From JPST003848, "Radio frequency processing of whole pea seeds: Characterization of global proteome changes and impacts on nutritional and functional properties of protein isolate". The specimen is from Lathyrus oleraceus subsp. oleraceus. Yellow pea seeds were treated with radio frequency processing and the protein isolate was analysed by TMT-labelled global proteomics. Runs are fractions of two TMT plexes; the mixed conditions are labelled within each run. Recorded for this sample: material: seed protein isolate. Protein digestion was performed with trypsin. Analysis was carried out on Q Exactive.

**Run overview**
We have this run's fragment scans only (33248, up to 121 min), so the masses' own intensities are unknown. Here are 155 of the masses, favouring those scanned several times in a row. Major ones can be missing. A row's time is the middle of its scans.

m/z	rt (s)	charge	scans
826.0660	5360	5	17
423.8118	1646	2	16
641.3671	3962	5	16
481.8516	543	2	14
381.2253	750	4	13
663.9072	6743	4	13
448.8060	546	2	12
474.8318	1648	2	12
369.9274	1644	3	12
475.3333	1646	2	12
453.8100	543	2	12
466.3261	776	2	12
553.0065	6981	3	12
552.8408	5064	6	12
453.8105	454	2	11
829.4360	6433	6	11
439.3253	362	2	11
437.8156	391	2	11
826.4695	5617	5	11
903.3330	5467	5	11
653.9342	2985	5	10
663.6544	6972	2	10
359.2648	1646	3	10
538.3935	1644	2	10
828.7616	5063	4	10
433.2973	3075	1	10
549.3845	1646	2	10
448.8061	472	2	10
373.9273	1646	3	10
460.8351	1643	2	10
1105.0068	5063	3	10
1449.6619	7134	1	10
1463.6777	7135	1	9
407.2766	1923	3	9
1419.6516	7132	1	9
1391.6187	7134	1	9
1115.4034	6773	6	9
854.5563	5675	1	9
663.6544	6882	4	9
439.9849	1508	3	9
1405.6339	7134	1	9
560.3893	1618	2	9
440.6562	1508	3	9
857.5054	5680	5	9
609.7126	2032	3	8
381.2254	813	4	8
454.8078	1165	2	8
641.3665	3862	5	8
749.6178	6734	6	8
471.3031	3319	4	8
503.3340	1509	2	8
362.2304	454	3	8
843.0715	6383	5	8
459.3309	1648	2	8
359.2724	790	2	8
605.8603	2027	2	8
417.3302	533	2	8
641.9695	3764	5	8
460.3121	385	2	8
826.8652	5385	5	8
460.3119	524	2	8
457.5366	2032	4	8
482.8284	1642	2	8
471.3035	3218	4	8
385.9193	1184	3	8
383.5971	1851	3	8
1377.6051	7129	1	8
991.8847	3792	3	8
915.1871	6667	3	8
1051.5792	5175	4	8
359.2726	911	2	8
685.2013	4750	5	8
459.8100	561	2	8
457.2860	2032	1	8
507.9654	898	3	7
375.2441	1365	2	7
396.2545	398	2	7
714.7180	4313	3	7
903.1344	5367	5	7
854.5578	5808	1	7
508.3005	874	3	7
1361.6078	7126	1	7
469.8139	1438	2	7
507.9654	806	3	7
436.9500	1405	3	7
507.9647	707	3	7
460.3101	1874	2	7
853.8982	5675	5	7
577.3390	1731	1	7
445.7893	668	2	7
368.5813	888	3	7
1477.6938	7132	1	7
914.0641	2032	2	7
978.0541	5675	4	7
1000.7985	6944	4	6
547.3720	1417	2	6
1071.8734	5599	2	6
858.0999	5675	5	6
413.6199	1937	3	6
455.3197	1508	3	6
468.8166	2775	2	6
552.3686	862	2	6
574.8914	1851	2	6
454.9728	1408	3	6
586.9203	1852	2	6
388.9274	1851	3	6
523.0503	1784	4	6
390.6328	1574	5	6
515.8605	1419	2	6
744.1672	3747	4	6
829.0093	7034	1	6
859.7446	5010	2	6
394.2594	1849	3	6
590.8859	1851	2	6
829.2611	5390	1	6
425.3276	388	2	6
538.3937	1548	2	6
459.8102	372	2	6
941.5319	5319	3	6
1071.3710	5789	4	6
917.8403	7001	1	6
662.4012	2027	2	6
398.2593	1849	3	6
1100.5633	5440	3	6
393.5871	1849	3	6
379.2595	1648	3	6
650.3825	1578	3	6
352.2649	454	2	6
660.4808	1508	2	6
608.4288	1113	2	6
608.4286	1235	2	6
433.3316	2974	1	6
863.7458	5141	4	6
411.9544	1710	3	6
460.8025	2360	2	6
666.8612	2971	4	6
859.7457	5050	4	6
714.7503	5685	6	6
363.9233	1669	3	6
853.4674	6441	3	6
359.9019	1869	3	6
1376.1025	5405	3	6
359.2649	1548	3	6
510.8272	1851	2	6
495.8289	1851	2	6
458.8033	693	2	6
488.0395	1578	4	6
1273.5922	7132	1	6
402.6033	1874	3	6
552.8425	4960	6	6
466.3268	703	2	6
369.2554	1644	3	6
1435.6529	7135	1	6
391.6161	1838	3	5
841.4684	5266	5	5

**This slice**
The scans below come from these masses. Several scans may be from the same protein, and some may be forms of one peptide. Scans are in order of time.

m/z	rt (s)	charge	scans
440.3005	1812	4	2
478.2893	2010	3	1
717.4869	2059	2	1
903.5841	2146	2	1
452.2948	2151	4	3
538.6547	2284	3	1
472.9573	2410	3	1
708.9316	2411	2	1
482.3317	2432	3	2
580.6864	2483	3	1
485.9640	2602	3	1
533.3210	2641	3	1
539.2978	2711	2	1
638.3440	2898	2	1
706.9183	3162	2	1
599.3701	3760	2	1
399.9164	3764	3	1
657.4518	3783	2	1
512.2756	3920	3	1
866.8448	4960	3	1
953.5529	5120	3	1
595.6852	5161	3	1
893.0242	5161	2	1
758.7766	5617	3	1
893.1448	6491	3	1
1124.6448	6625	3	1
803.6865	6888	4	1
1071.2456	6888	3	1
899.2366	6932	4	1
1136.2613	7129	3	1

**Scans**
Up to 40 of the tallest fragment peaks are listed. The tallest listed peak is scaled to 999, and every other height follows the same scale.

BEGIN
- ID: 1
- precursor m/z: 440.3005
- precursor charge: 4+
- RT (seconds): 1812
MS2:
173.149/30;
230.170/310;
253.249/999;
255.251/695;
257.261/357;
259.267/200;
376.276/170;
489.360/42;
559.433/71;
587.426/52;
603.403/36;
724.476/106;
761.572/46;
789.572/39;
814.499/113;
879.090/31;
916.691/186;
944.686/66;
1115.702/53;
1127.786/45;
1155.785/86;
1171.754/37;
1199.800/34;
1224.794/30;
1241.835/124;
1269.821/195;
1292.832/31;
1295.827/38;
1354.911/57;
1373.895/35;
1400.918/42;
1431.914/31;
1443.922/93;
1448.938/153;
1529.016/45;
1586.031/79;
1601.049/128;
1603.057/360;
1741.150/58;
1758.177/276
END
Leading candidate: (+229.16)-K(+229.16)K(+229.16)PNNIK(+229.16) (near certain)
Source protein: Histidine kinase/HSP90-like ATPase domain-containing protein (KIW84_054678, A0A9D5AIS4)
Peak assignments: 376.276 (y1+), 489.360 (y2+), 603.403 (y3+), 814.499 (y5+), 1171.754 (y6+), 587.426 (b1+), 944.686 (b2+), 1155.785 (b4+), 1269.821 (b5+), 559.433 (a1+), 916.691 (a2+), 1127.786 (a4+), 1241.835 (a5+), 1758.177 (parent+), 230.170 (intact tag)

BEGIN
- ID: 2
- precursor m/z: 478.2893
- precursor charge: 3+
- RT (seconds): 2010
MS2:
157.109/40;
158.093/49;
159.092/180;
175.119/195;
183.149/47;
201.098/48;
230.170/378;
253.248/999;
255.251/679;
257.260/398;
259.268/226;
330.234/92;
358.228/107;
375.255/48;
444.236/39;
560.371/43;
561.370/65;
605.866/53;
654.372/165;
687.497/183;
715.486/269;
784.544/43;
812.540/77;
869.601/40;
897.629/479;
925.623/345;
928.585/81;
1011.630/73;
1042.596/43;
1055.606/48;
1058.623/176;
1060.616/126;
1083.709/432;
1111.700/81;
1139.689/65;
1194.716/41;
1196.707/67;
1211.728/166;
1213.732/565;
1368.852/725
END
Leading candidate: (+229.16)-QK(+229.16)PIWM(+15.99)R (near certain)
Source protein: Histidine kinase/HSP90-like ATPase domain-containing protein (KIW84_054678, A0A9D5AIS4)
Peak assignments: 175.119 (y1+), 358.228 (b1+), 715.486 (b2+), 812.540 (b3+), 925.623 (b4+), 1111.700 (b5+), 157.109 (y1-H2O+), 158.093 (y1-NH3+), 444.236 (y3-CH4SO+), 654.372 (y5-CH4SO+), 1011.630 (y6-CH4SO+), 330.234 (a1+), 687.497 (a2+), 784.544 (a3+), 897.629 (a4+), 1083.709 (a5+), 159.092 (immonium W), 230.170 (intact tag)

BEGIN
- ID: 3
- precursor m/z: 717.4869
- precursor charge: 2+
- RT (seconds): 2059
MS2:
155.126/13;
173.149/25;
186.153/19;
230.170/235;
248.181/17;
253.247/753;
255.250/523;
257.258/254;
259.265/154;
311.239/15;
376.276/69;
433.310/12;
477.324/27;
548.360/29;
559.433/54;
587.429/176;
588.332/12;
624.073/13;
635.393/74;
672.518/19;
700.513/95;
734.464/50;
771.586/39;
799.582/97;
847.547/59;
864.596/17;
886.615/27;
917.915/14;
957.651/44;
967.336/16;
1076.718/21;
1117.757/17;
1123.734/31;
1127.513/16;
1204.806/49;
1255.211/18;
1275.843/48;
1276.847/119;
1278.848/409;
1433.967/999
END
Leading candidate: (+229.16)-K(+229.16)LVSATK(+229.16) (near certain)
Source protein: Histidine kinase/HSP90-like ATPase domain-containing protein (KIW84_054678, A0A9D5AIS4)
Peak assignments: 376.276 (y1+), 477.324 (y2+), 548.360 (y3+), 635.393 (y4+), 734.464 (y5+), 847.547 (y6+), 587.429 (b1+), 700.513 (b2+), 799.582 (b3+), 886.615 (b4+), 957.651 (b5+), 559.433 (a1+), 672.518 (a2+), 771.586 (a3+), 1433.967 (parent+), 230.170 (intact tag)

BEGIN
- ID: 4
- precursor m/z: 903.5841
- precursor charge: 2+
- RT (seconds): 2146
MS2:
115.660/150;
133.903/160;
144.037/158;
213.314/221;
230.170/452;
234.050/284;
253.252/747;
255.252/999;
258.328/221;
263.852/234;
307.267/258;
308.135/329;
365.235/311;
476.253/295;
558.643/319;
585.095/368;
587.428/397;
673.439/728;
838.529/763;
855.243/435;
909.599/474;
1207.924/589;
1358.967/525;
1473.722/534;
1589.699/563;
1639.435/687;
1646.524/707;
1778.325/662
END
Leading candidate: (+229.16)-K(+229.16)HNVPVPVTK(+229.16) (very likely)
Source protein: argininosuccinate synthase (KIW84_042023, A0A9D4XBQ5)
Peak assignments: 673.439 (y4+), 587.428 (b1+), 838.529 (b3+), 230.170 (intact tag)

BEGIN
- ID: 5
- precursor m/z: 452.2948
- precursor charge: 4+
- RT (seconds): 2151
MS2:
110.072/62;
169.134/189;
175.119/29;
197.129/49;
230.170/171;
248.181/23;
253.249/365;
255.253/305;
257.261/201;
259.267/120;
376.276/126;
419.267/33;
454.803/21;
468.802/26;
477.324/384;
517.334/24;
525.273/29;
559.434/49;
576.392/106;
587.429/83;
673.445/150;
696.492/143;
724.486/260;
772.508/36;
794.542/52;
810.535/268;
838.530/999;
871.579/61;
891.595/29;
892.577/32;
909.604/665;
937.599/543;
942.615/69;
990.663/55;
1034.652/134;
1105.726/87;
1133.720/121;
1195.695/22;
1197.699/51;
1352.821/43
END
The same neutral mass as scan 4, at another charge and at about the same time. Recurring here: scan 4's b1+, b3+ and y4+.
Leading candidate: (+229.16)-K(+229.16)HNVPVPVTK(+229.16) (near certain)
Source protein: argininosuccinate synthase (KIW84_042023, A0A9D4XBQ5)
Peak assignments: 376.276 (y1+), 477.324 (y2+), 576.392 (y3+), 673.445 (y4+), 772.508 (y5+), 587.429 (b1+), 724.486 (b2+), 838.530 (b3+), 937.599 (b4+), 1034.652 (b5+), 1133.720 (b6+), 559.434 (a1+), 696.492 (a2+), 810.535 (a3+), 909.604 (a4+), 1105.726 (a6+), 169.134 (int(VP-CO)), 197.129 (int(VP)), 110.072 (immonium H), 230.170 (intact tag)

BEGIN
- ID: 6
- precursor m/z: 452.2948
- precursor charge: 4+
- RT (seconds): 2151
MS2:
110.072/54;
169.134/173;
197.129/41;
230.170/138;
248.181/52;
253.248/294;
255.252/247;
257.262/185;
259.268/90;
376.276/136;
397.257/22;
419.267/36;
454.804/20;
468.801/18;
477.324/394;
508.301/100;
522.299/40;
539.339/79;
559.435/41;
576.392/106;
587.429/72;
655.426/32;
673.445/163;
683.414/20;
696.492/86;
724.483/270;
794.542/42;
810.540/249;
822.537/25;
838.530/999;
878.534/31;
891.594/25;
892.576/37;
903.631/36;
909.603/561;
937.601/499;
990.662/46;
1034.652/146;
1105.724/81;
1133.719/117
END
The same precursor as scan 5 and at about the same time. Shared peaks include scan 5's b3+, b4+, b5+, b6+, y1+, y2+, y3+ and y4+.
Leading candidate: (+229.16)-K(+229.16)HNVPVPVTK(+229.16) (near certain)
Source protein: argininosuccinate synthase (KIW84_042023, A0A9D4XBQ5)
Peak assignments: 376.276 (y1+), 477.324 (y2+), 576.392 (y3+), 673.445 (y4+), 587.429 (b1+), 724.483 (b2+), 838.530 (b3+), 937.601 (b4+), 1034.652 (b5+), 1133.719 (b6+), 559.435 (a1+), 696.492 (a2+), 810.540 (a3+), 909.603 (a4+), 1105.724 (a6+), 169.134 (int(VP-CO)), 197.129 (int(VP)), 110.072 (immonium H), 230.170 (intact tag)

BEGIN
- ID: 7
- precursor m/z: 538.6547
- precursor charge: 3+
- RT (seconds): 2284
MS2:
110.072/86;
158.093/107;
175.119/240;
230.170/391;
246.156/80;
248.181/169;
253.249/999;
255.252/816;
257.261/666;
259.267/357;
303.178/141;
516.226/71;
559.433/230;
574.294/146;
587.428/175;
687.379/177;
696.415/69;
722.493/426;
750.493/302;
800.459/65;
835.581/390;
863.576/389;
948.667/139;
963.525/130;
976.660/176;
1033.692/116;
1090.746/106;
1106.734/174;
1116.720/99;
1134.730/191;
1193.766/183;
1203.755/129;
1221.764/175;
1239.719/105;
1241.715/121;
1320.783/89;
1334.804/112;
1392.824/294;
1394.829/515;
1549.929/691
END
Leading candidate: (+229.16)-K(+229.16)YLLGTSM(+15.99)AR (near certain)
Source protein: argininosuccinate synthase (KIW84_042023, A0A9D4XBQ5)
Peak assignments: 175.119 (y1+), 246.156 (y2+), 587.428 (b1+), 750.493 (b2+), 863.576 (b3+), 976.660 (b4+), 1134.730 (b6+), 1221.764 (b7+), 158.093 (y1-NH3+), 574.294 (y6-CH4SO+), 687.379 (y7-CH4SO+), 800.459 (y8-CH4SO+), 963.525 (y9-CH4SO+), 1116.720 (b6-H2O+), 1203.755 (b7-H2O+), 559.433 (a1+), 722.493 (a2+), 835.581 (a3+), 948.667 (a4+), 1106.734 (a6+), 1193.766 (a7+), 230.170 (intact tag)

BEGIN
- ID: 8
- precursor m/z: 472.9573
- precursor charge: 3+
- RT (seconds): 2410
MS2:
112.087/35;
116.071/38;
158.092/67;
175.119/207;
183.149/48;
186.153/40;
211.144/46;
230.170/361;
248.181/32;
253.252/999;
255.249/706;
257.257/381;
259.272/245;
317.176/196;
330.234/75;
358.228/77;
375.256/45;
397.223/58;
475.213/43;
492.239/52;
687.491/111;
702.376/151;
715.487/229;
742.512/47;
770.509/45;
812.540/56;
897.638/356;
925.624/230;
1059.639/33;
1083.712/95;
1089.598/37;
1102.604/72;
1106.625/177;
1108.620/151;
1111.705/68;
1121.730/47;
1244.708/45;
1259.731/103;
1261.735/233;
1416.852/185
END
Compared with scan 2, the neutral mass is about 16.00 Da lighter. Shared peaks include scan 2's b1+, b2+, b3+, b4+, b5+ and y1+.
Leading candidate: (+229.16)-QK(+229.16)PIWMR (near certain)
Source protein: Histidine kinase/HSP90-like ATPase domain-containing protein (KIW84_054678, A0A9D5AIS4)
Peak assignments: 175.119 (y1+), 492.239 (y3+), 702.376 (y5+), 1059.639 (y6+), 358.228 (b1+), 715.487 (b2+), 812.540 (b3+), 925.624 (b4+), 1111.705 (b5+), 158.092 (y1-NH3+), 475.213 (y3-NH3+), 330.234 (a1+), 687.491 (a2+), 1083.712 (a5+), 1416.852 (parent+), 397.223 (int(PIW)), 112.087 (immonium R-NH3), 230.170 (intact tag)

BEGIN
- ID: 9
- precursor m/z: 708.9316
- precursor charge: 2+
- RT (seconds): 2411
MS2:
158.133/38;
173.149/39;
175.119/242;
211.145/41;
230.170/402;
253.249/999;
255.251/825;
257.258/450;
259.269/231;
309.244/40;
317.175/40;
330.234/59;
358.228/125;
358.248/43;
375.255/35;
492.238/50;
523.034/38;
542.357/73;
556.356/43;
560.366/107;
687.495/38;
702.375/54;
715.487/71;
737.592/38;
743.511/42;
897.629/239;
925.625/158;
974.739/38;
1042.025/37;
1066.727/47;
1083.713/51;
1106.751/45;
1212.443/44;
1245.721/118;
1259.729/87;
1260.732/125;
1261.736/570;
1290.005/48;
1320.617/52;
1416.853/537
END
Same neutral mass as scan 8, at another charge and at about the same time. Recurring here: that scan's b1+, b2+, b4+, y1+, y3+ and y5+.
Leading candidate: (+229.16)-QK(+229.16)PIWMR (very likely)
Source protein: Histidine kinase/HSP90-like ATPase domain-containing protein (KIW84_054678, A0A9D5AIS4)
Peak assignments: 175.119 (y1+), 492.238 (y3+), 702.375 (y5+), 358.228 (b1+), 715.487 (b2+), 925.625 (b4+), 556.356 (b5++), 330.234 (a1+), 687.495 (a2+), 897.629 (a4+), 1416.853 (parent+), 230.170 (intact tag)

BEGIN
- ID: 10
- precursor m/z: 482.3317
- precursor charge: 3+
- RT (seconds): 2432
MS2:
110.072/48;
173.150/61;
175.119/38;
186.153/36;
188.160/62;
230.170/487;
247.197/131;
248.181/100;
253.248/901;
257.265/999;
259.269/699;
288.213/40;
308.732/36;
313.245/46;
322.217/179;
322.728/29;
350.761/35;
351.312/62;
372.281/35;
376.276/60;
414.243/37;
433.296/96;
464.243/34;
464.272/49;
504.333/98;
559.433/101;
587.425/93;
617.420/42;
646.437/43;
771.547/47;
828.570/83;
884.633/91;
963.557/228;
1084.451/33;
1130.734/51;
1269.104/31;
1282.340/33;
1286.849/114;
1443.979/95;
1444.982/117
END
Leading candidate: (+229.16)-LK(+229.16)QAIGK(+229.16) (long shot); (+229.16)-GK(+229.16)IAALGK(+229.16) (long shot)
Peak assignments under the best match: 376.276 (y1+), 433.296 (y2+), 617.420 (y4+), 350.761 (b2++), 828.570 (b3+), 1444.982 (parent+), 230.170 (intact tag)

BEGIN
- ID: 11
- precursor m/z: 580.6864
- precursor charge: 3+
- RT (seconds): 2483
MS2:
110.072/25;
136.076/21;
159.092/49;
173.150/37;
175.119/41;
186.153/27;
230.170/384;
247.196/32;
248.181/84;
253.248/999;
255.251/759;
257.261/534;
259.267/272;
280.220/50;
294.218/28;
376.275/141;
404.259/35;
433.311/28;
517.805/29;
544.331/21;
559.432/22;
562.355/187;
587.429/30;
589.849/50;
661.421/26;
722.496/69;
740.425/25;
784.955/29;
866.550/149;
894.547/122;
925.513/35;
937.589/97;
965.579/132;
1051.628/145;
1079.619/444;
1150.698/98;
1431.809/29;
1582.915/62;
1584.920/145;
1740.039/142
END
Leading candidate: (+229.16)-K(+229.16)YGSANVWK(+229.16) (near certain)
Source protein: Serine/threonine-protein phosphatase (KIW84_031088, A0A9D4XS81)
Peak assignments: 376.275 (y1+), 562.355 (y2+), 661.421 (y3+), 587.429 (b1+), 294.218 (b1++), 404.259 (b3++), 894.547 (b4+), 965.579 (b5+), 1079.619 (b6+), 589.849 (b7++), 559.432 (a1+), 722.496 (a2+), 866.550 (a4+), 937.589 (a5+), 1051.628 (a6+), 1740.039 (parent+), 136.076 (immonium Y), 159.092 (immonium W), 230.170 (intact tag)

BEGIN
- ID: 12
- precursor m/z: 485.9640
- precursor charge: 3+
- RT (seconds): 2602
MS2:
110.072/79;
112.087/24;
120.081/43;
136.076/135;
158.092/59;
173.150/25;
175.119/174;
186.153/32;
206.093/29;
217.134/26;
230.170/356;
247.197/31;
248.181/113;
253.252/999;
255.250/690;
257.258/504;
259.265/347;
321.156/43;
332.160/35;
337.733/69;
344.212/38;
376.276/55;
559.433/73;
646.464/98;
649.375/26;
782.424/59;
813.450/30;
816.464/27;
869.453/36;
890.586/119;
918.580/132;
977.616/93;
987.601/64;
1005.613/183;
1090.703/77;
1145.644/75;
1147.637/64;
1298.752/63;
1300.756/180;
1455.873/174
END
Leading candidate: (+229.16)-K(+229.16)SPFSLYR (near certain)
Source protein: argininosuccinate synthase (KIW84_042023, A0A9D4XBQ5)
Peak assignments: 175.119 (y1+), 782.424 (y6+), 869.453 (y7+), 337.733 (b2++), 918.580 (b4+), 1005.613 (b5+), 158.092 (y1-NH3+), 321.156 (y2-NH3+), 987.601 (b5-H2O+), 559.433 (a1+), 646.464 (a2+), 890.586 (a4+), 977.616 (a5+), 1455.873 (parent+), 332.160 (int(SPF)), 112.087 (immonium R-NH3), 120.081 (immonium F), 136.076 (immonium Y), 230.170 (intact tag)

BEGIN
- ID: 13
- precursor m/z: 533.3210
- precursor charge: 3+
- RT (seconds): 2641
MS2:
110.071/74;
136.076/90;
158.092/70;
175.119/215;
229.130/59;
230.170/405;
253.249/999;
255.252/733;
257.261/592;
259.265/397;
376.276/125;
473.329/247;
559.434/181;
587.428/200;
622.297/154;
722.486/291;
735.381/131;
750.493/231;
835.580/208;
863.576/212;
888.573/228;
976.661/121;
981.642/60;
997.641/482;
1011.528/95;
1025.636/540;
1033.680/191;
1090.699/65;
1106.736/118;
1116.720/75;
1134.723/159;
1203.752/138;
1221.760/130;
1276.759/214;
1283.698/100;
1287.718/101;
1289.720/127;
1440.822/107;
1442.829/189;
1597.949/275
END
Against scan 7, this peptide measures about 16.00 Da lighter. Shared peaks include that scan's b1+, b2+, b3+, b4+, b6+, b7+ and y1+.
Leading candidate: (+229.16)-K(+229.16)YLLGTSMAR (near certain)
Source protein: argininosuccinate synthase (KIW84_042023, A0A9D4XBQ5)
Peak assignments: 175.119 (y1+), 622.297 (y6+), 735.381 (y7+), 1011.528 (y9+), 587.428 (b1+), 750.493 (b2+), 863.576 (b3+), 976.661 (b4+), 1033.680 (b5+), 1134.723 (b6+), 1221.760 (b7+), 158.092 (y1-NH3+), 229.130 (y2-NH3+), 1116.720 (b6-H2O+), 1203.752 (b7-H2O+), 559.434 (a1+), 835.580 (a3+), 1106.736 (a6+), 1597.949 (parent+), 136.076 (immonium Y), 230.170 (intact tag)

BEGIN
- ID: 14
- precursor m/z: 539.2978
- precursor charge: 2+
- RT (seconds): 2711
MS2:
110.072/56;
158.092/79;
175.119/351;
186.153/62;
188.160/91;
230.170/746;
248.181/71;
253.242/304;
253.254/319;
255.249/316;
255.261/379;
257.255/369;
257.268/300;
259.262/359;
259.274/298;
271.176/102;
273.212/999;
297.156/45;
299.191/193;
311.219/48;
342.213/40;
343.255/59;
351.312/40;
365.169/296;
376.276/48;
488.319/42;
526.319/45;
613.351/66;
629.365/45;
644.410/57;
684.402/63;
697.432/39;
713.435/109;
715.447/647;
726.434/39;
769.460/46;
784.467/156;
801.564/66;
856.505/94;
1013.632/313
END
Leading candidate: not identified

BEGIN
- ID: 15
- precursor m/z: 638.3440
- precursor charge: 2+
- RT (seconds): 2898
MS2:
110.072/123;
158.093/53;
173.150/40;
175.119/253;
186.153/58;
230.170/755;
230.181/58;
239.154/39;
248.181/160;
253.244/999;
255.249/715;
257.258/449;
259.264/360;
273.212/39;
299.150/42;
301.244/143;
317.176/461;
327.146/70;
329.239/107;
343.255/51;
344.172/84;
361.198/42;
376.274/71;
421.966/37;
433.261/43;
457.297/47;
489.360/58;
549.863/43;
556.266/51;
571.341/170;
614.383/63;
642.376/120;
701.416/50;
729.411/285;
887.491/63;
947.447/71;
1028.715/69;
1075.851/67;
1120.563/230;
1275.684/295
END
Leading candidate: (+229.16)-VAGNASWWR (near certain)
Source protein: Importin N-terminal domain-containing protein (KIW84_022850, A0A9D4YFC6)
Peak assignments: 175.119 (y1+), 361.198 (y2+), 947.447 (y8+), 329.239 (b1+), 457.297 (b3+), 571.341 (b4+), 642.376 (b5+), 729.411 (b6+), 158.093 (y1-NH3+), 344.172 (y2-NH3+), 301.244 (a1+), 614.383 (a5+), 701.416 (a6+), 1275.684 (parent+), 230.170 (intact tag)

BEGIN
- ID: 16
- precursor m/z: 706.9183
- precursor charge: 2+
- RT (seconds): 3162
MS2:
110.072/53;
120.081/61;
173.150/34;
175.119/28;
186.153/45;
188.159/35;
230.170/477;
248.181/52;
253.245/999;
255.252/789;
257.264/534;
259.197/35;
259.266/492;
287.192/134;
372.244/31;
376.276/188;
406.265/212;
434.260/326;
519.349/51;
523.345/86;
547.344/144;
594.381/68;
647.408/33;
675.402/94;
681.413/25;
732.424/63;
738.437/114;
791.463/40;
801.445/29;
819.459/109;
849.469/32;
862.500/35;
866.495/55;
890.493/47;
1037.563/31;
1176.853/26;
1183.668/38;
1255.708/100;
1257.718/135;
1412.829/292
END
Leading candidate: (+229.16)-GFIQGSAFK(+229.16) (near certain)
Source protein: Lipocalin/cytosolic fatty-acid binding domain-containing protein (KIW84_010542, A0A9D4YKB6)
Peak assignments: 376.276 (y1+), 523.345 (y2+), 594.381 (y3+), 681.413 (y4+), 738.437 (y5+), 866.495 (y6+), 287.192 (b1+), 434.260 (b2+), 547.344 (b3+), 675.402 (b4+), 732.424 (b5+), 819.459 (b6+), 890.493 (b7+), 1037.563 (b8+), 849.469 (y6-NH3+), 801.445 (b6-H2O+), 259.197 (a1+), 406.265 (a2+), 519.349 (a3+), 647.408 (a4+), 791.463 (a6+), 862.500 (a7+), 1412.829 (parent+), 120.081 (immonium F), 230.170 (intact tag)

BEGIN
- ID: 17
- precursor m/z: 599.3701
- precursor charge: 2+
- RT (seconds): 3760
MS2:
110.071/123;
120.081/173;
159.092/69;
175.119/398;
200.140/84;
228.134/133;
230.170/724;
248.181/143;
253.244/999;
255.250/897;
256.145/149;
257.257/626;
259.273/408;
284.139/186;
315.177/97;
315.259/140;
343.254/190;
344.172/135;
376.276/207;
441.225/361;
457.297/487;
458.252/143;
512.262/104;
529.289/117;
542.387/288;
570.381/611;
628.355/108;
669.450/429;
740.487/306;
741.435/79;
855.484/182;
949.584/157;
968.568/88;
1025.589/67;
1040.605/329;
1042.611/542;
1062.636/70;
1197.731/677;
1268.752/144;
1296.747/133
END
Leading candidate: (+229.16)-LNIVAPWR (near certain)
Source protein: argininosuccinate synthase (KIW84_042023, A0A9D4XBQ5)
Peak assignments: 175.119 (y1+), 458.252 (y3+), 529.289 (y4+), 628.355 (y5+), 741.435 (y6+), 855.484 (y7+), 343.254 (b1+), 457.297 (b2+), 570.381 (b3+), 669.450 (b4+), 740.487 (b5+), 344.172 (y2-NH3+), 441.225 (y3-NH3+), 512.262 (y4-NH3+), 315.259 (a1+), 542.387 (a3+), 1197.731 (parent+), 159.092 (immonium W), 230.170 (intact tag)

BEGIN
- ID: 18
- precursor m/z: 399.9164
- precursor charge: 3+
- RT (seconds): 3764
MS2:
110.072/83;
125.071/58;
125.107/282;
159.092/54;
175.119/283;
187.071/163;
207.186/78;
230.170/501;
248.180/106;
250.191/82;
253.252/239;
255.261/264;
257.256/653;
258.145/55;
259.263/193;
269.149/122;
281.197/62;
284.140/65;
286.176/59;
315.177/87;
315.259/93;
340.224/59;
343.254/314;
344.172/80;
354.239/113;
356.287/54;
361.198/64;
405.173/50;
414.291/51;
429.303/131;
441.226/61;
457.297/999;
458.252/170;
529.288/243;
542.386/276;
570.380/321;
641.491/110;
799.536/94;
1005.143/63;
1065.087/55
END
Same neutral mass as scan 17, in a different charge state and at about the same time. The peaks in common include that scan's b1+, b2+, b3+, y1+, y3+ and y4+.
Leading candidate: (+229.16)-LNIVAPWR (near certain)
Source protein: argininosuccinate synthase (KIW84_042023, A0A9D4XBQ5)
Peak assignments: 175.119 (y1+), 361.198 (y2+), 458.252 (y3+), 529.288 (y4+), 343.254 (b1+), 457.297 (b2+), 570.380 (b3+), 344.172 (y2-NH3+), 441.226 (y3-NH3+), 315.259 (a1+), 429.303 (a2+), 542.386 (a3+), 284.140 (int(PW)), 159.092 (immonium W), 230.170 (intact tag)

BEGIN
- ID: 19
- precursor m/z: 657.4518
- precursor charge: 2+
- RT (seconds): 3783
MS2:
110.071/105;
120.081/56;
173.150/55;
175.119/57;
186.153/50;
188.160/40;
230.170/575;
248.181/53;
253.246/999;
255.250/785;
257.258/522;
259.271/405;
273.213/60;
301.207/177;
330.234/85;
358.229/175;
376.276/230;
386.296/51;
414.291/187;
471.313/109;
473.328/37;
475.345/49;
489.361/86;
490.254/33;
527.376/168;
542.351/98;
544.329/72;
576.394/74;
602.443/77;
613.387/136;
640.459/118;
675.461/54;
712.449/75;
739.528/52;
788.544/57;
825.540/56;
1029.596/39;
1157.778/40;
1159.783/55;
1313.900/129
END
Leading candidate: (+229.16)-QLAAVLLK(+229.16) (near certain)
Source protein: Importin N-terminal domain-containing protein (KIW84_022850, A0A9D4YFC6)
Peak assignments: 376.276 (y1+), 489.361 (y2+), 602.443 (y3+), 358.229 (b1+), 471.313 (b2+), 542.351 (b3+), 613.387 (b4+), 712.449 (b5+), 825.540 (b6+), 330.234 (a1+), 1313.900 (parent+), 230.170 (intact tag)

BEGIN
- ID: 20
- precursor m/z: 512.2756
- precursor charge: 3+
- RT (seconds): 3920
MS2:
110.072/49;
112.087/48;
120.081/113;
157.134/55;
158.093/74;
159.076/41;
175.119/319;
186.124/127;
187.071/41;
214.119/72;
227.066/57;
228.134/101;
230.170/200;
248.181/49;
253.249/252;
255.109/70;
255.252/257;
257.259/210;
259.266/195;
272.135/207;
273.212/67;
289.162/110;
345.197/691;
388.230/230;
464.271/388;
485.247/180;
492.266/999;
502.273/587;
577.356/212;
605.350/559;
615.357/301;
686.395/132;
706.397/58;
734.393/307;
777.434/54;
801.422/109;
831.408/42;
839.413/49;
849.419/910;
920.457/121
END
Leading candidate: (+229.16)-DFLEDALNVNR (likely)
Peak assignments: 175.119 (y1+), 289.162 (y2+), 388.230 (y3+), 502.273 (y4+), 615.357 (y5+), 686.395 (y6+), 801.422 (y7+), 345.197 (b1+), 492.266 (b2+), 605.350 (b3+), 734.393 (b4+), 849.419 (b5+), 920.457 (b6+), 158.093 (y1-NH3+), 272.135 (y2-NH3+), 485.247 (y4-NH3+), 831.408 (b5-H2O+), 464.271 (a2+), 577.356 (a3+), 706.397 (a4+), 159.076 (int(DA-CO)), 186.124 (int(NV-CO)), 187.071 (int(DA)), 214.119 (int(NV)), 228.134 (int(LN)), 112.087 (immonium R-NH3), 120.081 (immonium F), 230.170 (intact tag)

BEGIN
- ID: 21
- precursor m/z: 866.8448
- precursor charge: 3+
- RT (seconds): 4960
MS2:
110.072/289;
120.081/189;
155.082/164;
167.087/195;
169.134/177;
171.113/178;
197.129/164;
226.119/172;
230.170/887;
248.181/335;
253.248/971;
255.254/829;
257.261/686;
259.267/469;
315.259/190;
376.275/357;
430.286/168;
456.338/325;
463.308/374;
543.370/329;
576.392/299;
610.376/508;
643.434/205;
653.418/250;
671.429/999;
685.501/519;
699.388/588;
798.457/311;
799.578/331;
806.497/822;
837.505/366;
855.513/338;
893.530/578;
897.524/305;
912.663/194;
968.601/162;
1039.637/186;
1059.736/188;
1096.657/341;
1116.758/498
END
Leading candidate: (+229.16)-ILSQPSLAGLQGPTISPVFSK(+229.16) (near certain)
Source protein: ATP phosphoribosyltransferase (KIW84_015875, A0A9D5H1A3)
Peak assignments: 376.275 (y1+), 463.308 (y2+), 610.376 (y3+), 806.497 (y5+), 893.530 (y6+), 456.338 (b2+), 543.370 (b3+), 671.429 (b4+), 855.513 (b6+), 968.601 (b7+), 1039.637 (b8+), 1096.657 (b9+), 653.418 (b4-H2O+), 837.505 (b6-H2O+), 315.259 (a1+), 643.434 (a4+), 155.082 (int(GP)), 169.134 (int(PV-CO)), 171.113 (int(GL)), 197.129 (int(PV)), 226.119 (int(QP)), 120.081 (immonium F), 230.170 (intact tag)

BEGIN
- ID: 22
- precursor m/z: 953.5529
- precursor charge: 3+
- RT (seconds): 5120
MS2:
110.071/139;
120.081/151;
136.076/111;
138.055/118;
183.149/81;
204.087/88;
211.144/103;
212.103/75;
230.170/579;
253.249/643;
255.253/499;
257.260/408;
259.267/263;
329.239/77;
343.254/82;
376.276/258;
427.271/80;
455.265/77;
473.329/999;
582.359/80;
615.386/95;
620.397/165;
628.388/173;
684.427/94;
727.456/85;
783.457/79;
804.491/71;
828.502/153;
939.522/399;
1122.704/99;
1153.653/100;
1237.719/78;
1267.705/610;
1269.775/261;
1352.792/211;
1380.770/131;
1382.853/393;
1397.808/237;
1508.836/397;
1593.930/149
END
Leading candidate: (+229.16)-NVRPGADLTNLQLPPLFYFPK(+229.16) (near certain)
Source protein: Uncharacterized protein (KIW84_040508, A0A9D5AN37)
Peak assignments: 376.276 (y1+), 473.329 (y2+), 620.397 (y3+), 783.457 (y4+), 1237.719 (y8+), 939.522 (b7+), 1153.653 (b9+), 1267.705 (b10+), 1380.770 (b11+), 1508.836 (b12+), 582.359 (b3-NH3+), 1352.792 (a11+), 183.149 (int(LP-CO)), 211.144 (int(LP)), 455.265 (int(PPLF)), 120.081 (immonium F), 136.076 (immonium Y), 230.170 (intact tag)

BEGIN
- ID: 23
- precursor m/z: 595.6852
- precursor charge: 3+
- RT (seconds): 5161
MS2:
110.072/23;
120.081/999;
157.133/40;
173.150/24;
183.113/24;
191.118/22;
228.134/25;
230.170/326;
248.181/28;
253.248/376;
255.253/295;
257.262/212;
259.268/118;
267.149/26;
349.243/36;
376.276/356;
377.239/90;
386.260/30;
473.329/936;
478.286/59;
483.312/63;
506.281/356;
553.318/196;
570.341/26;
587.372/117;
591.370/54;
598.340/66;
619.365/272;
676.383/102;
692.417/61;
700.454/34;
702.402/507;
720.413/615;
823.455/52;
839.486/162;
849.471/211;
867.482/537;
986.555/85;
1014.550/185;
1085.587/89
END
Leading candidate: (+229.16)-FELTFFALNPK(+229.16) (near certain)
Source protein: argininosuccinate synthase (KIW84_042023, A0A9D4XBQ5)
Peak assignments: 376.276 (y1+), 473.329 (y2+), 587.372 (y3+), 700.454 (y4+), 377.239 (b1+), 506.281 (b2+), 619.365 (b3+), 720.413 (b4+), 867.482 (b5+), 1014.550 (b6+), 1085.587 (b7+), 570.341 (y3-NH3+), 702.402 (b4-H2O+), 849.471 (b5-H2O+), 349.243 (a1+), 478.286 (a2+), 591.370 (a3+), 692.417 (a4+), 839.486 (a5+), 986.555 (a6+), 228.134 (int(LN)), 120.081 (immonium F), 230.170 (intact tag)

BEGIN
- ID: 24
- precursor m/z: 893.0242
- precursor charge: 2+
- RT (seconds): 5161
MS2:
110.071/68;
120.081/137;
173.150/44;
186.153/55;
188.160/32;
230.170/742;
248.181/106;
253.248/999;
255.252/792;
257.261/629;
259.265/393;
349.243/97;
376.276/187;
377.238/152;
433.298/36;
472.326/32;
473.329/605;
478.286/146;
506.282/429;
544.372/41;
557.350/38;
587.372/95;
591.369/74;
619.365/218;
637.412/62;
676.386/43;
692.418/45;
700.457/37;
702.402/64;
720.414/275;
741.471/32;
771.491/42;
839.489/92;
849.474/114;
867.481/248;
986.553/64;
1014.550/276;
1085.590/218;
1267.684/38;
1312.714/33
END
Same neutral mass as scan 23, at another charge and at about the same time. The peaks in common include that scan's b4+, b5+, b6+, b7+, y1+, y2+, y3+ and y4+.
Leading candidate: (+229.16)-FELTFFALNPK(+229.16) (near certain)
Source protein: argininosuccinate synthase (KIW84_042023, A0A9D4XBQ5)
Peak assignments: 376.276 (y1+), 473.329 (y2+), 587.372 (y3+), 700.457 (y4+), 771.491 (y5+), 377.238 (b1+), 506.282 (b2+), 619.365 (b3+), 720.414 (b4+), 867.481 (b5+), 1014.550 (b6+), 1085.590 (b7+), 1312.714 (b9+), 702.402 (b4-H2O+), 849.474 (b5-H2O+), 349.243 (a1+), 478.286 (a2+), 591.369 (a3+), 692.418 (a4+), 839.489 (a5+), 986.553 (a6+), 120.081 (immonium F), 230.170 (intact tag)

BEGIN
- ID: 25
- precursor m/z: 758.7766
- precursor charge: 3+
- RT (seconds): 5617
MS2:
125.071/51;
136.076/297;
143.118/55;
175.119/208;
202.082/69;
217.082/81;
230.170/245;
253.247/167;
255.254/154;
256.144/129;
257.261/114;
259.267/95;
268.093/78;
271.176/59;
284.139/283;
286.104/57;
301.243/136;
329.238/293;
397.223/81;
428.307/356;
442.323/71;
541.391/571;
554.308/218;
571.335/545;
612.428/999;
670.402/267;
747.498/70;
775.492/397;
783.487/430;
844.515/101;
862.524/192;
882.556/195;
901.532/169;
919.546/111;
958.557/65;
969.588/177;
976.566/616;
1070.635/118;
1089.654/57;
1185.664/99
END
Leading candidate: (+229.16)-VVLAYSGGLDTSVIVPWLR (near certain)
Source protein: argininosuccinate synthase (KIW84_042023, A0A9D4XBQ5)
Peak assignments: 175.119 (y1+), 571.335 (y4+), 670.402 (y5+), 783.487 (y6+), 882.556 (y7+), 969.588 (y8+), 1070.635 (y9+), 1185.664 (y10+), 329.238 (b1+), 428.307 (b2+), 541.391 (b3+), 612.428 (b4+), 775.492 (b5+), 862.524 (b6+), 919.546 (b7+), 976.566 (b8+), 1089.654 (b9+), 271.176 (y2-NH3+), 554.308 (y4-NH3+), 844.515 (b6-H2O+), 901.532 (b7-H2O+), 958.557 (b8-H2O+), 301.243 (a1+), 747.498 (a5+), 202.082 (int(SGG)), 217.082 (int(DT)), 256.144 (int(PW-CO)), 284.139 (int(PW)), 397.223 (int(PWL)), 136.076 (immonium Y), 230.170 (intact tag)

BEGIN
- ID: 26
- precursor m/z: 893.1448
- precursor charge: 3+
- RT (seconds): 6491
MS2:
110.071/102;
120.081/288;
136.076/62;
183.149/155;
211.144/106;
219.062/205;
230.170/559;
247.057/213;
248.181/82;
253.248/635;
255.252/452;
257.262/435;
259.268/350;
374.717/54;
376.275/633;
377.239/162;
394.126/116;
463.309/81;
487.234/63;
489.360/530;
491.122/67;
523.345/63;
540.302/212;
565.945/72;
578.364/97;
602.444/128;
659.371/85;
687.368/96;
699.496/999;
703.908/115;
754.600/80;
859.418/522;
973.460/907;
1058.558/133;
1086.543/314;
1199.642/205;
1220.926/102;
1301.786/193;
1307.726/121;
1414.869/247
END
Leading candidate: [+229.1629]-FYFGDNILPC[+45.9877]FESGIPLLK[+229.1629] (very likely)
Source protein: ribose-phosphate diphosphokinase (KIW84_023083, A0A9D5BBP3)
Peak assignments: 376.275 (y1+), 489.360 (y2+), 602.444 (y3+), 699.496 (y4+), 377.239 (b1+), 540.302 (b2+), 687.368 (b3+), 859.418 (b5+), 973.460 (b6+), 1086.543 (b7+), 659.371 (a3+), 183.149 (int(LP-CO)), 211.144 (int(LP)), 219.062 (int(PC[+45.9877]-CO)), 247.057 (int(PC[+45.9877])), 394.126 (int(PC[+45.9877]F)), 120.081 (immonium F), 136.076 (immonium Y), 230.170 (intact tag)

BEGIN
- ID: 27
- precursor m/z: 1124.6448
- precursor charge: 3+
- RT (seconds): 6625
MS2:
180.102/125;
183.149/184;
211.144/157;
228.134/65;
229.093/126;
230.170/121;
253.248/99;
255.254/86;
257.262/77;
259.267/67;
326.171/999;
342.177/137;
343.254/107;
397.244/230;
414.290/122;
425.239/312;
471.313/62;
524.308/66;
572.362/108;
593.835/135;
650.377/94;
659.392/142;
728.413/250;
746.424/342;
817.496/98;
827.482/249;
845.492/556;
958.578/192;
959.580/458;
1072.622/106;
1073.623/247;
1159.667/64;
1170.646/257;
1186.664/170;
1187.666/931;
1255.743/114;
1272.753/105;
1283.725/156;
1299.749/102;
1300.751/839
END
Leading candidate: no reliable match

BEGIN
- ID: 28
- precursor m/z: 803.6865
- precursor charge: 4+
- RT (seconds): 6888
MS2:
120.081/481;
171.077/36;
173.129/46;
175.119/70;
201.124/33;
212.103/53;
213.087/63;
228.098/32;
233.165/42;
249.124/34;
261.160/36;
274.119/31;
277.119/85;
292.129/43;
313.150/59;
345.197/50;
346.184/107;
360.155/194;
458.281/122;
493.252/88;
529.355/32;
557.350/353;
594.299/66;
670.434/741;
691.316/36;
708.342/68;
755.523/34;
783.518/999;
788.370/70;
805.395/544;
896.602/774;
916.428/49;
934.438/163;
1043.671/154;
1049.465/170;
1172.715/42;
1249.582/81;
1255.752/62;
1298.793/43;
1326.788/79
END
Leading candidate: (+229.16)-DLVLLLFETALLTSGFSLDEPNTFGNR (near certain)
Source protein: Histidine kinase/HSP90-like ATPase domain-containing protein (KIW84_054678, A0A9D5AIS4)
Peak assignments: 175.119 (y1+), 346.184 (y3+), 493.252 (y4+), 594.299 (y5+), 708.342 (y6+), 805.395 (y7+), 934.438 (y8+), 1049.465 (y9+), 1249.582 (y11+), 345.197 (b1+), 458.281 (b2+), 557.350 (b3+), 670.434 (b4+), 783.518 (b5+), 896.602 (b6+), 1043.671 (b7+), 1172.715 (b8+), 691.316 (y6-NH3+), 788.370 (y7-NH3+), 916.428 (y8-H2O+), 1255.752 (b9-H2O+), 1326.788 (b10-H2O+), 529.355 (a3+), 755.523 (a5+), 173.129 (int(SL-CO)), 201.124 (int(SL)), 212.103 (int(PN)), 233.165 (int(LF-CO)), 249.124 (int(TF)), 261.160 (int(LF)), 274.119 (int(SGF-H2O)), 277.119 (int(FE)), 292.129 (int(SGF)), 313.150 (int(PNT)), 120.081 (immonium F)

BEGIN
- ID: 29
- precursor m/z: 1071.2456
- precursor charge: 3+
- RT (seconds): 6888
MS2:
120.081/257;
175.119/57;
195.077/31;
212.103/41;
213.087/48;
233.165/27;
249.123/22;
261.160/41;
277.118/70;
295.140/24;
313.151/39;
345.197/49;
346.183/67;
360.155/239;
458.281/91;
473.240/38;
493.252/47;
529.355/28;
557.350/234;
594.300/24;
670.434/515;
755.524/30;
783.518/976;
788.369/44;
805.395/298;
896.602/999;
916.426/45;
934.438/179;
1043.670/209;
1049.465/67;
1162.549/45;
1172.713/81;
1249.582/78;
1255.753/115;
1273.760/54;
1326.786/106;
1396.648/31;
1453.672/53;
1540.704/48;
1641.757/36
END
Same neutral mass as scan 28, in a different charge state and at about the same time. Shared peaks include scan 28's y1+, y3+, y4+, y5+, y7+, y8+, y9+ and y11+.
Leading candidate: (+229.16)-DLVLLLFETALLTSGFSLDEPNTFGNR (near certain)
Source protein: Histidine kinase/HSP90-like ATPase domain-containing protein (KIW84_054678, A0A9D5AIS4)
Peak assignments: 175.119 (y1+), 346.183 (y3+), 493.252 (y4+), 594.300 (y5+), 805.395 (y7+), 934.438 (y8+), 1049.465 (y9+), 1162.549 (y10+), 1249.582 (y11+), 1396.648 (y12+), 1453.672 (y13+), 1540.704 (y14+), 1641.757 (y15+), 345.197 (b1+), 458.281 (b2+), 557.350 (b3+), 670.434 (b4+), 783.518 (b5+), 896.602 (b6+), 1043.670 (b7+), 1172.713 (b8+), 1273.760 (b9+), 788.369 (y7-NH3+), 916.426 (y8-H2O+), 1255.753 (b9-H2O+), 1326.786 (b10-H2O+), 529.355 (a3+), 755.524 (a5+), 212.103 (int(PN)), 233.165 (int(LF-CO)), 249.123 (int(TF)), 261.160 (int(LF)), 277.118 (int(FE)), 295.140 (int(PNT-H2O)), 313.151 (int(PNT)), 120.081 (immonium F)

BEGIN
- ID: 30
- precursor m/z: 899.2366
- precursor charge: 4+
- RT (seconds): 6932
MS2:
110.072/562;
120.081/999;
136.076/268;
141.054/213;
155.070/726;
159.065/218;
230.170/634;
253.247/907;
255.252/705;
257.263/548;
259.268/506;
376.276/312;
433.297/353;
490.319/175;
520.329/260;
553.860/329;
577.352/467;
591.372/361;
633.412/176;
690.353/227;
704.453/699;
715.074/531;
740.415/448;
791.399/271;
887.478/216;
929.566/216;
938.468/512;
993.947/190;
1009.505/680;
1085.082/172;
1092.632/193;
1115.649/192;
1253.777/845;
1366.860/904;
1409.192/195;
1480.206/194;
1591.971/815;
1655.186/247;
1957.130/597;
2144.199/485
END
Leading candidate: (+229.16)-TETETFAFQAEINQLLSLIINTFYSNK(+229.16) (very likely)
Source protein: Histidine kinase/HSP90-like ATPase domain-containing protein (KIW84_054678, A0A9D5AIS4)
Peak assignments: 376.276 (y1+), 490.319 (y2+), 577.352 (y3+), 740.415 (y4+), 887.478 (y5+), 690.353 (b4+), 791.399 (b5+), 938.468 (b6+), 1009.505 (b7+), 120.081 (immonium F), 136.076 (immonium Y), 230.170 (intact tag)

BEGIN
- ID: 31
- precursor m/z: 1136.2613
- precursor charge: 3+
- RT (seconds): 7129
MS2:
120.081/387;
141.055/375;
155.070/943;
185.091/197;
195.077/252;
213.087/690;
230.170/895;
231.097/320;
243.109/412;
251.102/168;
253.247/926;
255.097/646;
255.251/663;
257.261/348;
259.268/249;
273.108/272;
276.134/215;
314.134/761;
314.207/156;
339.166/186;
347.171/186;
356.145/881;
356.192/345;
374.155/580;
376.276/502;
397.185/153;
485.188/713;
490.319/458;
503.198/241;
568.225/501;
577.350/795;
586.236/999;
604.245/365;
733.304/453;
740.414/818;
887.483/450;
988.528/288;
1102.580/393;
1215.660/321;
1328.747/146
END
Compared with scan 30, this peptide measures about 187.16 Da lighter. Shared peaks include scan 30's y1+, y2+, y3+, y4+ and y5+. Shifted by that mass: scan 30's b4+ to 503.198, b5+ to 604.245.
Leading candidate: (+42.01)-TETETFAFQAEINQLLSLIINTFYSNK(+229.16) (near certain)
Source protein: Histidine kinase/HSP90-like ATPase domain-containing protein (KIW84_054678, A0A9D5AIS4)
Peak assignments: 376.276 (y1+), 490.319 (y2+), 577.350 (y3+), 740.414 (y4+), 887.483 (y5+), 988.528 (y6+), 1102.580 (y7+), 1215.660 (y8+), 1328.747 (y9+), 273.108 (b2+), 374.155 (b3+), 503.198 (b4+), 604.245 (b5+), 255.097 (b2-H2O+), 356.145 (b3-H2O+), 485.188 (b4-H2O+), 586.236 (b5-H2O+), 733.304 (b6-H2O+), 213.087 (int(ET-H2O)), 231.097 (int(ET)), 243.109 (int(NQ)), 251.102 (int(YS)), 276.134 (int(FQ)), 314.207 (int(LLS)), 347.171 (int(AFQ)), 356.192 (int(INQ)), 120.081 (immonium F), 230.170 (intact tag)

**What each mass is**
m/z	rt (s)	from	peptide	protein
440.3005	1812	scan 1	(+229.16)-K(+229.16)K(+229.16)PNNIK(+229.16)	Histidine kinase/HSP90-like ATPase domain-containing protein (A0A9D5AIS4)
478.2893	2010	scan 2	(+229.16)-QK(+229.16)PIWM(+15.99)R	Histidine kinase/HSP90-like ATPase domain-containing protein (A0A9D5AIS4)
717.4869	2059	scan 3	(+229.16)-K(+229.16)LVSATK(+229.16)	Histidine kinase/HSP90-like ATPase domain-containing protein (A0A9D5AIS4)
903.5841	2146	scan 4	(+229.16)-K(+229.16)HNVPVPVTK(+229.16)	argininosuccinate synthase (A0A9D4XBQ5)
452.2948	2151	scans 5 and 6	(+229.16)-K(+229.16)HNVPVPVTK(+229.16)	argininosuccinate synthase (A0A9D4XBQ5)
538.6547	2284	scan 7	(+229.16)-K(+229.16)YLLGTSM(+15.99)AR	argininosuccinate synthase (A0A9D4XBQ5)
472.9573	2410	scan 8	(+229.16)-QK(+229.16)PIWMR	Histidine kinase/HSP90-like ATPase domain-containing protein (A0A9D5AIS4)
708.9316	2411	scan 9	(+229.16)-QK(+229.16)PIWMR	Histidine kinase/HSP90-like ATPase domain-containing protein (A0A9D5AIS4)
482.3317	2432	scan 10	(+229.16)-LK(+229.16)QAIGK(+229.16) (only a guess)	-
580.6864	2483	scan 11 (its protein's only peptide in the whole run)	(+229.16)-K(+229.16)YGSANVWK(+229.16)	Serine/threonine-protein phosphatase (A0A9D4XS81) (rests on one peptide)
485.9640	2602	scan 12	(+229.16)-K(+229.16)SPFSLYR	argininosuccinate synthase (A0A9D4XBQ5)
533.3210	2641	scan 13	(+229.16)-K(+229.16)YLLGTSMAR	argininosuccinate synthase (A0A9D4XBQ5)
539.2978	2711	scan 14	no label	-
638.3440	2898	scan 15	(+229.16)-VAGNASWWR	Importin N-terminal domain-containing protein (A0A9D4YFC6)
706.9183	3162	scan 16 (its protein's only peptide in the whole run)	(+229.16)-GFIQGSAFK(+229.16)	Lipocalin/cytosolic fatty-acid binding domain-containing protein (A0A9D4YKB6) (rests on one peptide)
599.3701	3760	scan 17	(+229.16)-LNIVAPWR	argininosuccinate synthase (A0A9D4XBQ5)
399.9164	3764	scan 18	(+229.16)-LNIVAPWR	argininosuccinate synthase (A0A9D4XBQ5)
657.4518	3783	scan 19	(+229.16)-QLAAVLLK(+229.16)	Importin N-terminal domain-containing protein (A0A9D4YFC6)
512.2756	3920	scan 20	(+229.16)-DFLEDALNVNR (uncertain)	-
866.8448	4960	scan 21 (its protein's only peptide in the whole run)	(+229.16)-ILSQPSLAGLQGPTISPVFSK(+229.16)	ATP phosphoribosyltransferase (A0A9D5H1A3) (rests on one peptide)
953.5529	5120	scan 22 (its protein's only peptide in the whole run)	(+229.16)-NVRPGADLTNLQLPPLFYFPK(+229.16)	Uncharacterized protein (A0A9D5AN37) (rests on one peptide)
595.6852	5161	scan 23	(+229.16)-FELTFFALNPK(+229.16)	argininosuccinate synthase (A0A9D4XBQ5)
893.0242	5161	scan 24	(+229.16)-FELTFFALNPK(+229.16)	argininosuccinate synthase (A0A9D4XBQ5)
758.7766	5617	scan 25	(+229.16)-VVLAYSGGLDTSVIVPWLR	argininosuccinate synthase (A0A9D4XBQ5)
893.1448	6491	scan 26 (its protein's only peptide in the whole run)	[+229.1629]-FYFGDNILPC[+45.9877]FESGIPLLK[+229.1629]	ribose-phosphate diphosphokinase (A0A9D5BBP3) (rests on one peptide)
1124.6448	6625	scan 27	no label	-
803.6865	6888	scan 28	(+229.16)-DLVLLLFETALLTSGFSLDEPNTFGNR	Histidine kinase/HSP90-like ATPase domain-containing protein (A0A9D5AIS4)
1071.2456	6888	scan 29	(+229.16)-DLVLLLFETALLTSGFSLDEPNTFGNR	Histidine kinase/HSP90-like ATPase domain-containing protein (A0A9D5AIS4)
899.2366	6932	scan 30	(+229.16)-TETETFAFQAEINQLLSLIINTFYSNK(+229.16)	Histidine kinase/HSP90-like ATPase domain-containing protein (A0A9D5AIS4)
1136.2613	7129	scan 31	(+42.01)-TETETFAFQAEINQLLSLIINTFYSNK(+229.16)	Histidine kinase/HSP90-like ATPase domain-containing protein (A0A9D5AIS4)

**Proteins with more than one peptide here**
- Scans 1, 2, 3, 8, 9, 28, 29, 30 and 31: 5 peptides of Histidine kinase/HSP90-like ATPase domain-containing protein (KIW84_054678, A0A9D5AIS4). These scans cover residues 2-28, 264-270, 327-333, 511-517 and 632-658 of its 699 residues.
- Scans 4, 5, 6, 7, 12, 13, 17, 18, 23, 24 and 25: 6 peptides of argininosuccinate synthase (KIW84_042023, A0A9D4XBQ5). These scans cover residues 83-101, 164-173, 206-224, 240-249 and 433-440 of its 478 residues.
- Scans 15 and 19: 2 peptides of Importin N-terminal domain-containing protein (KIW84_022850, A0A9D4YFC6). These scans cover residues 62-69 and 426-434 of its 1025 residues.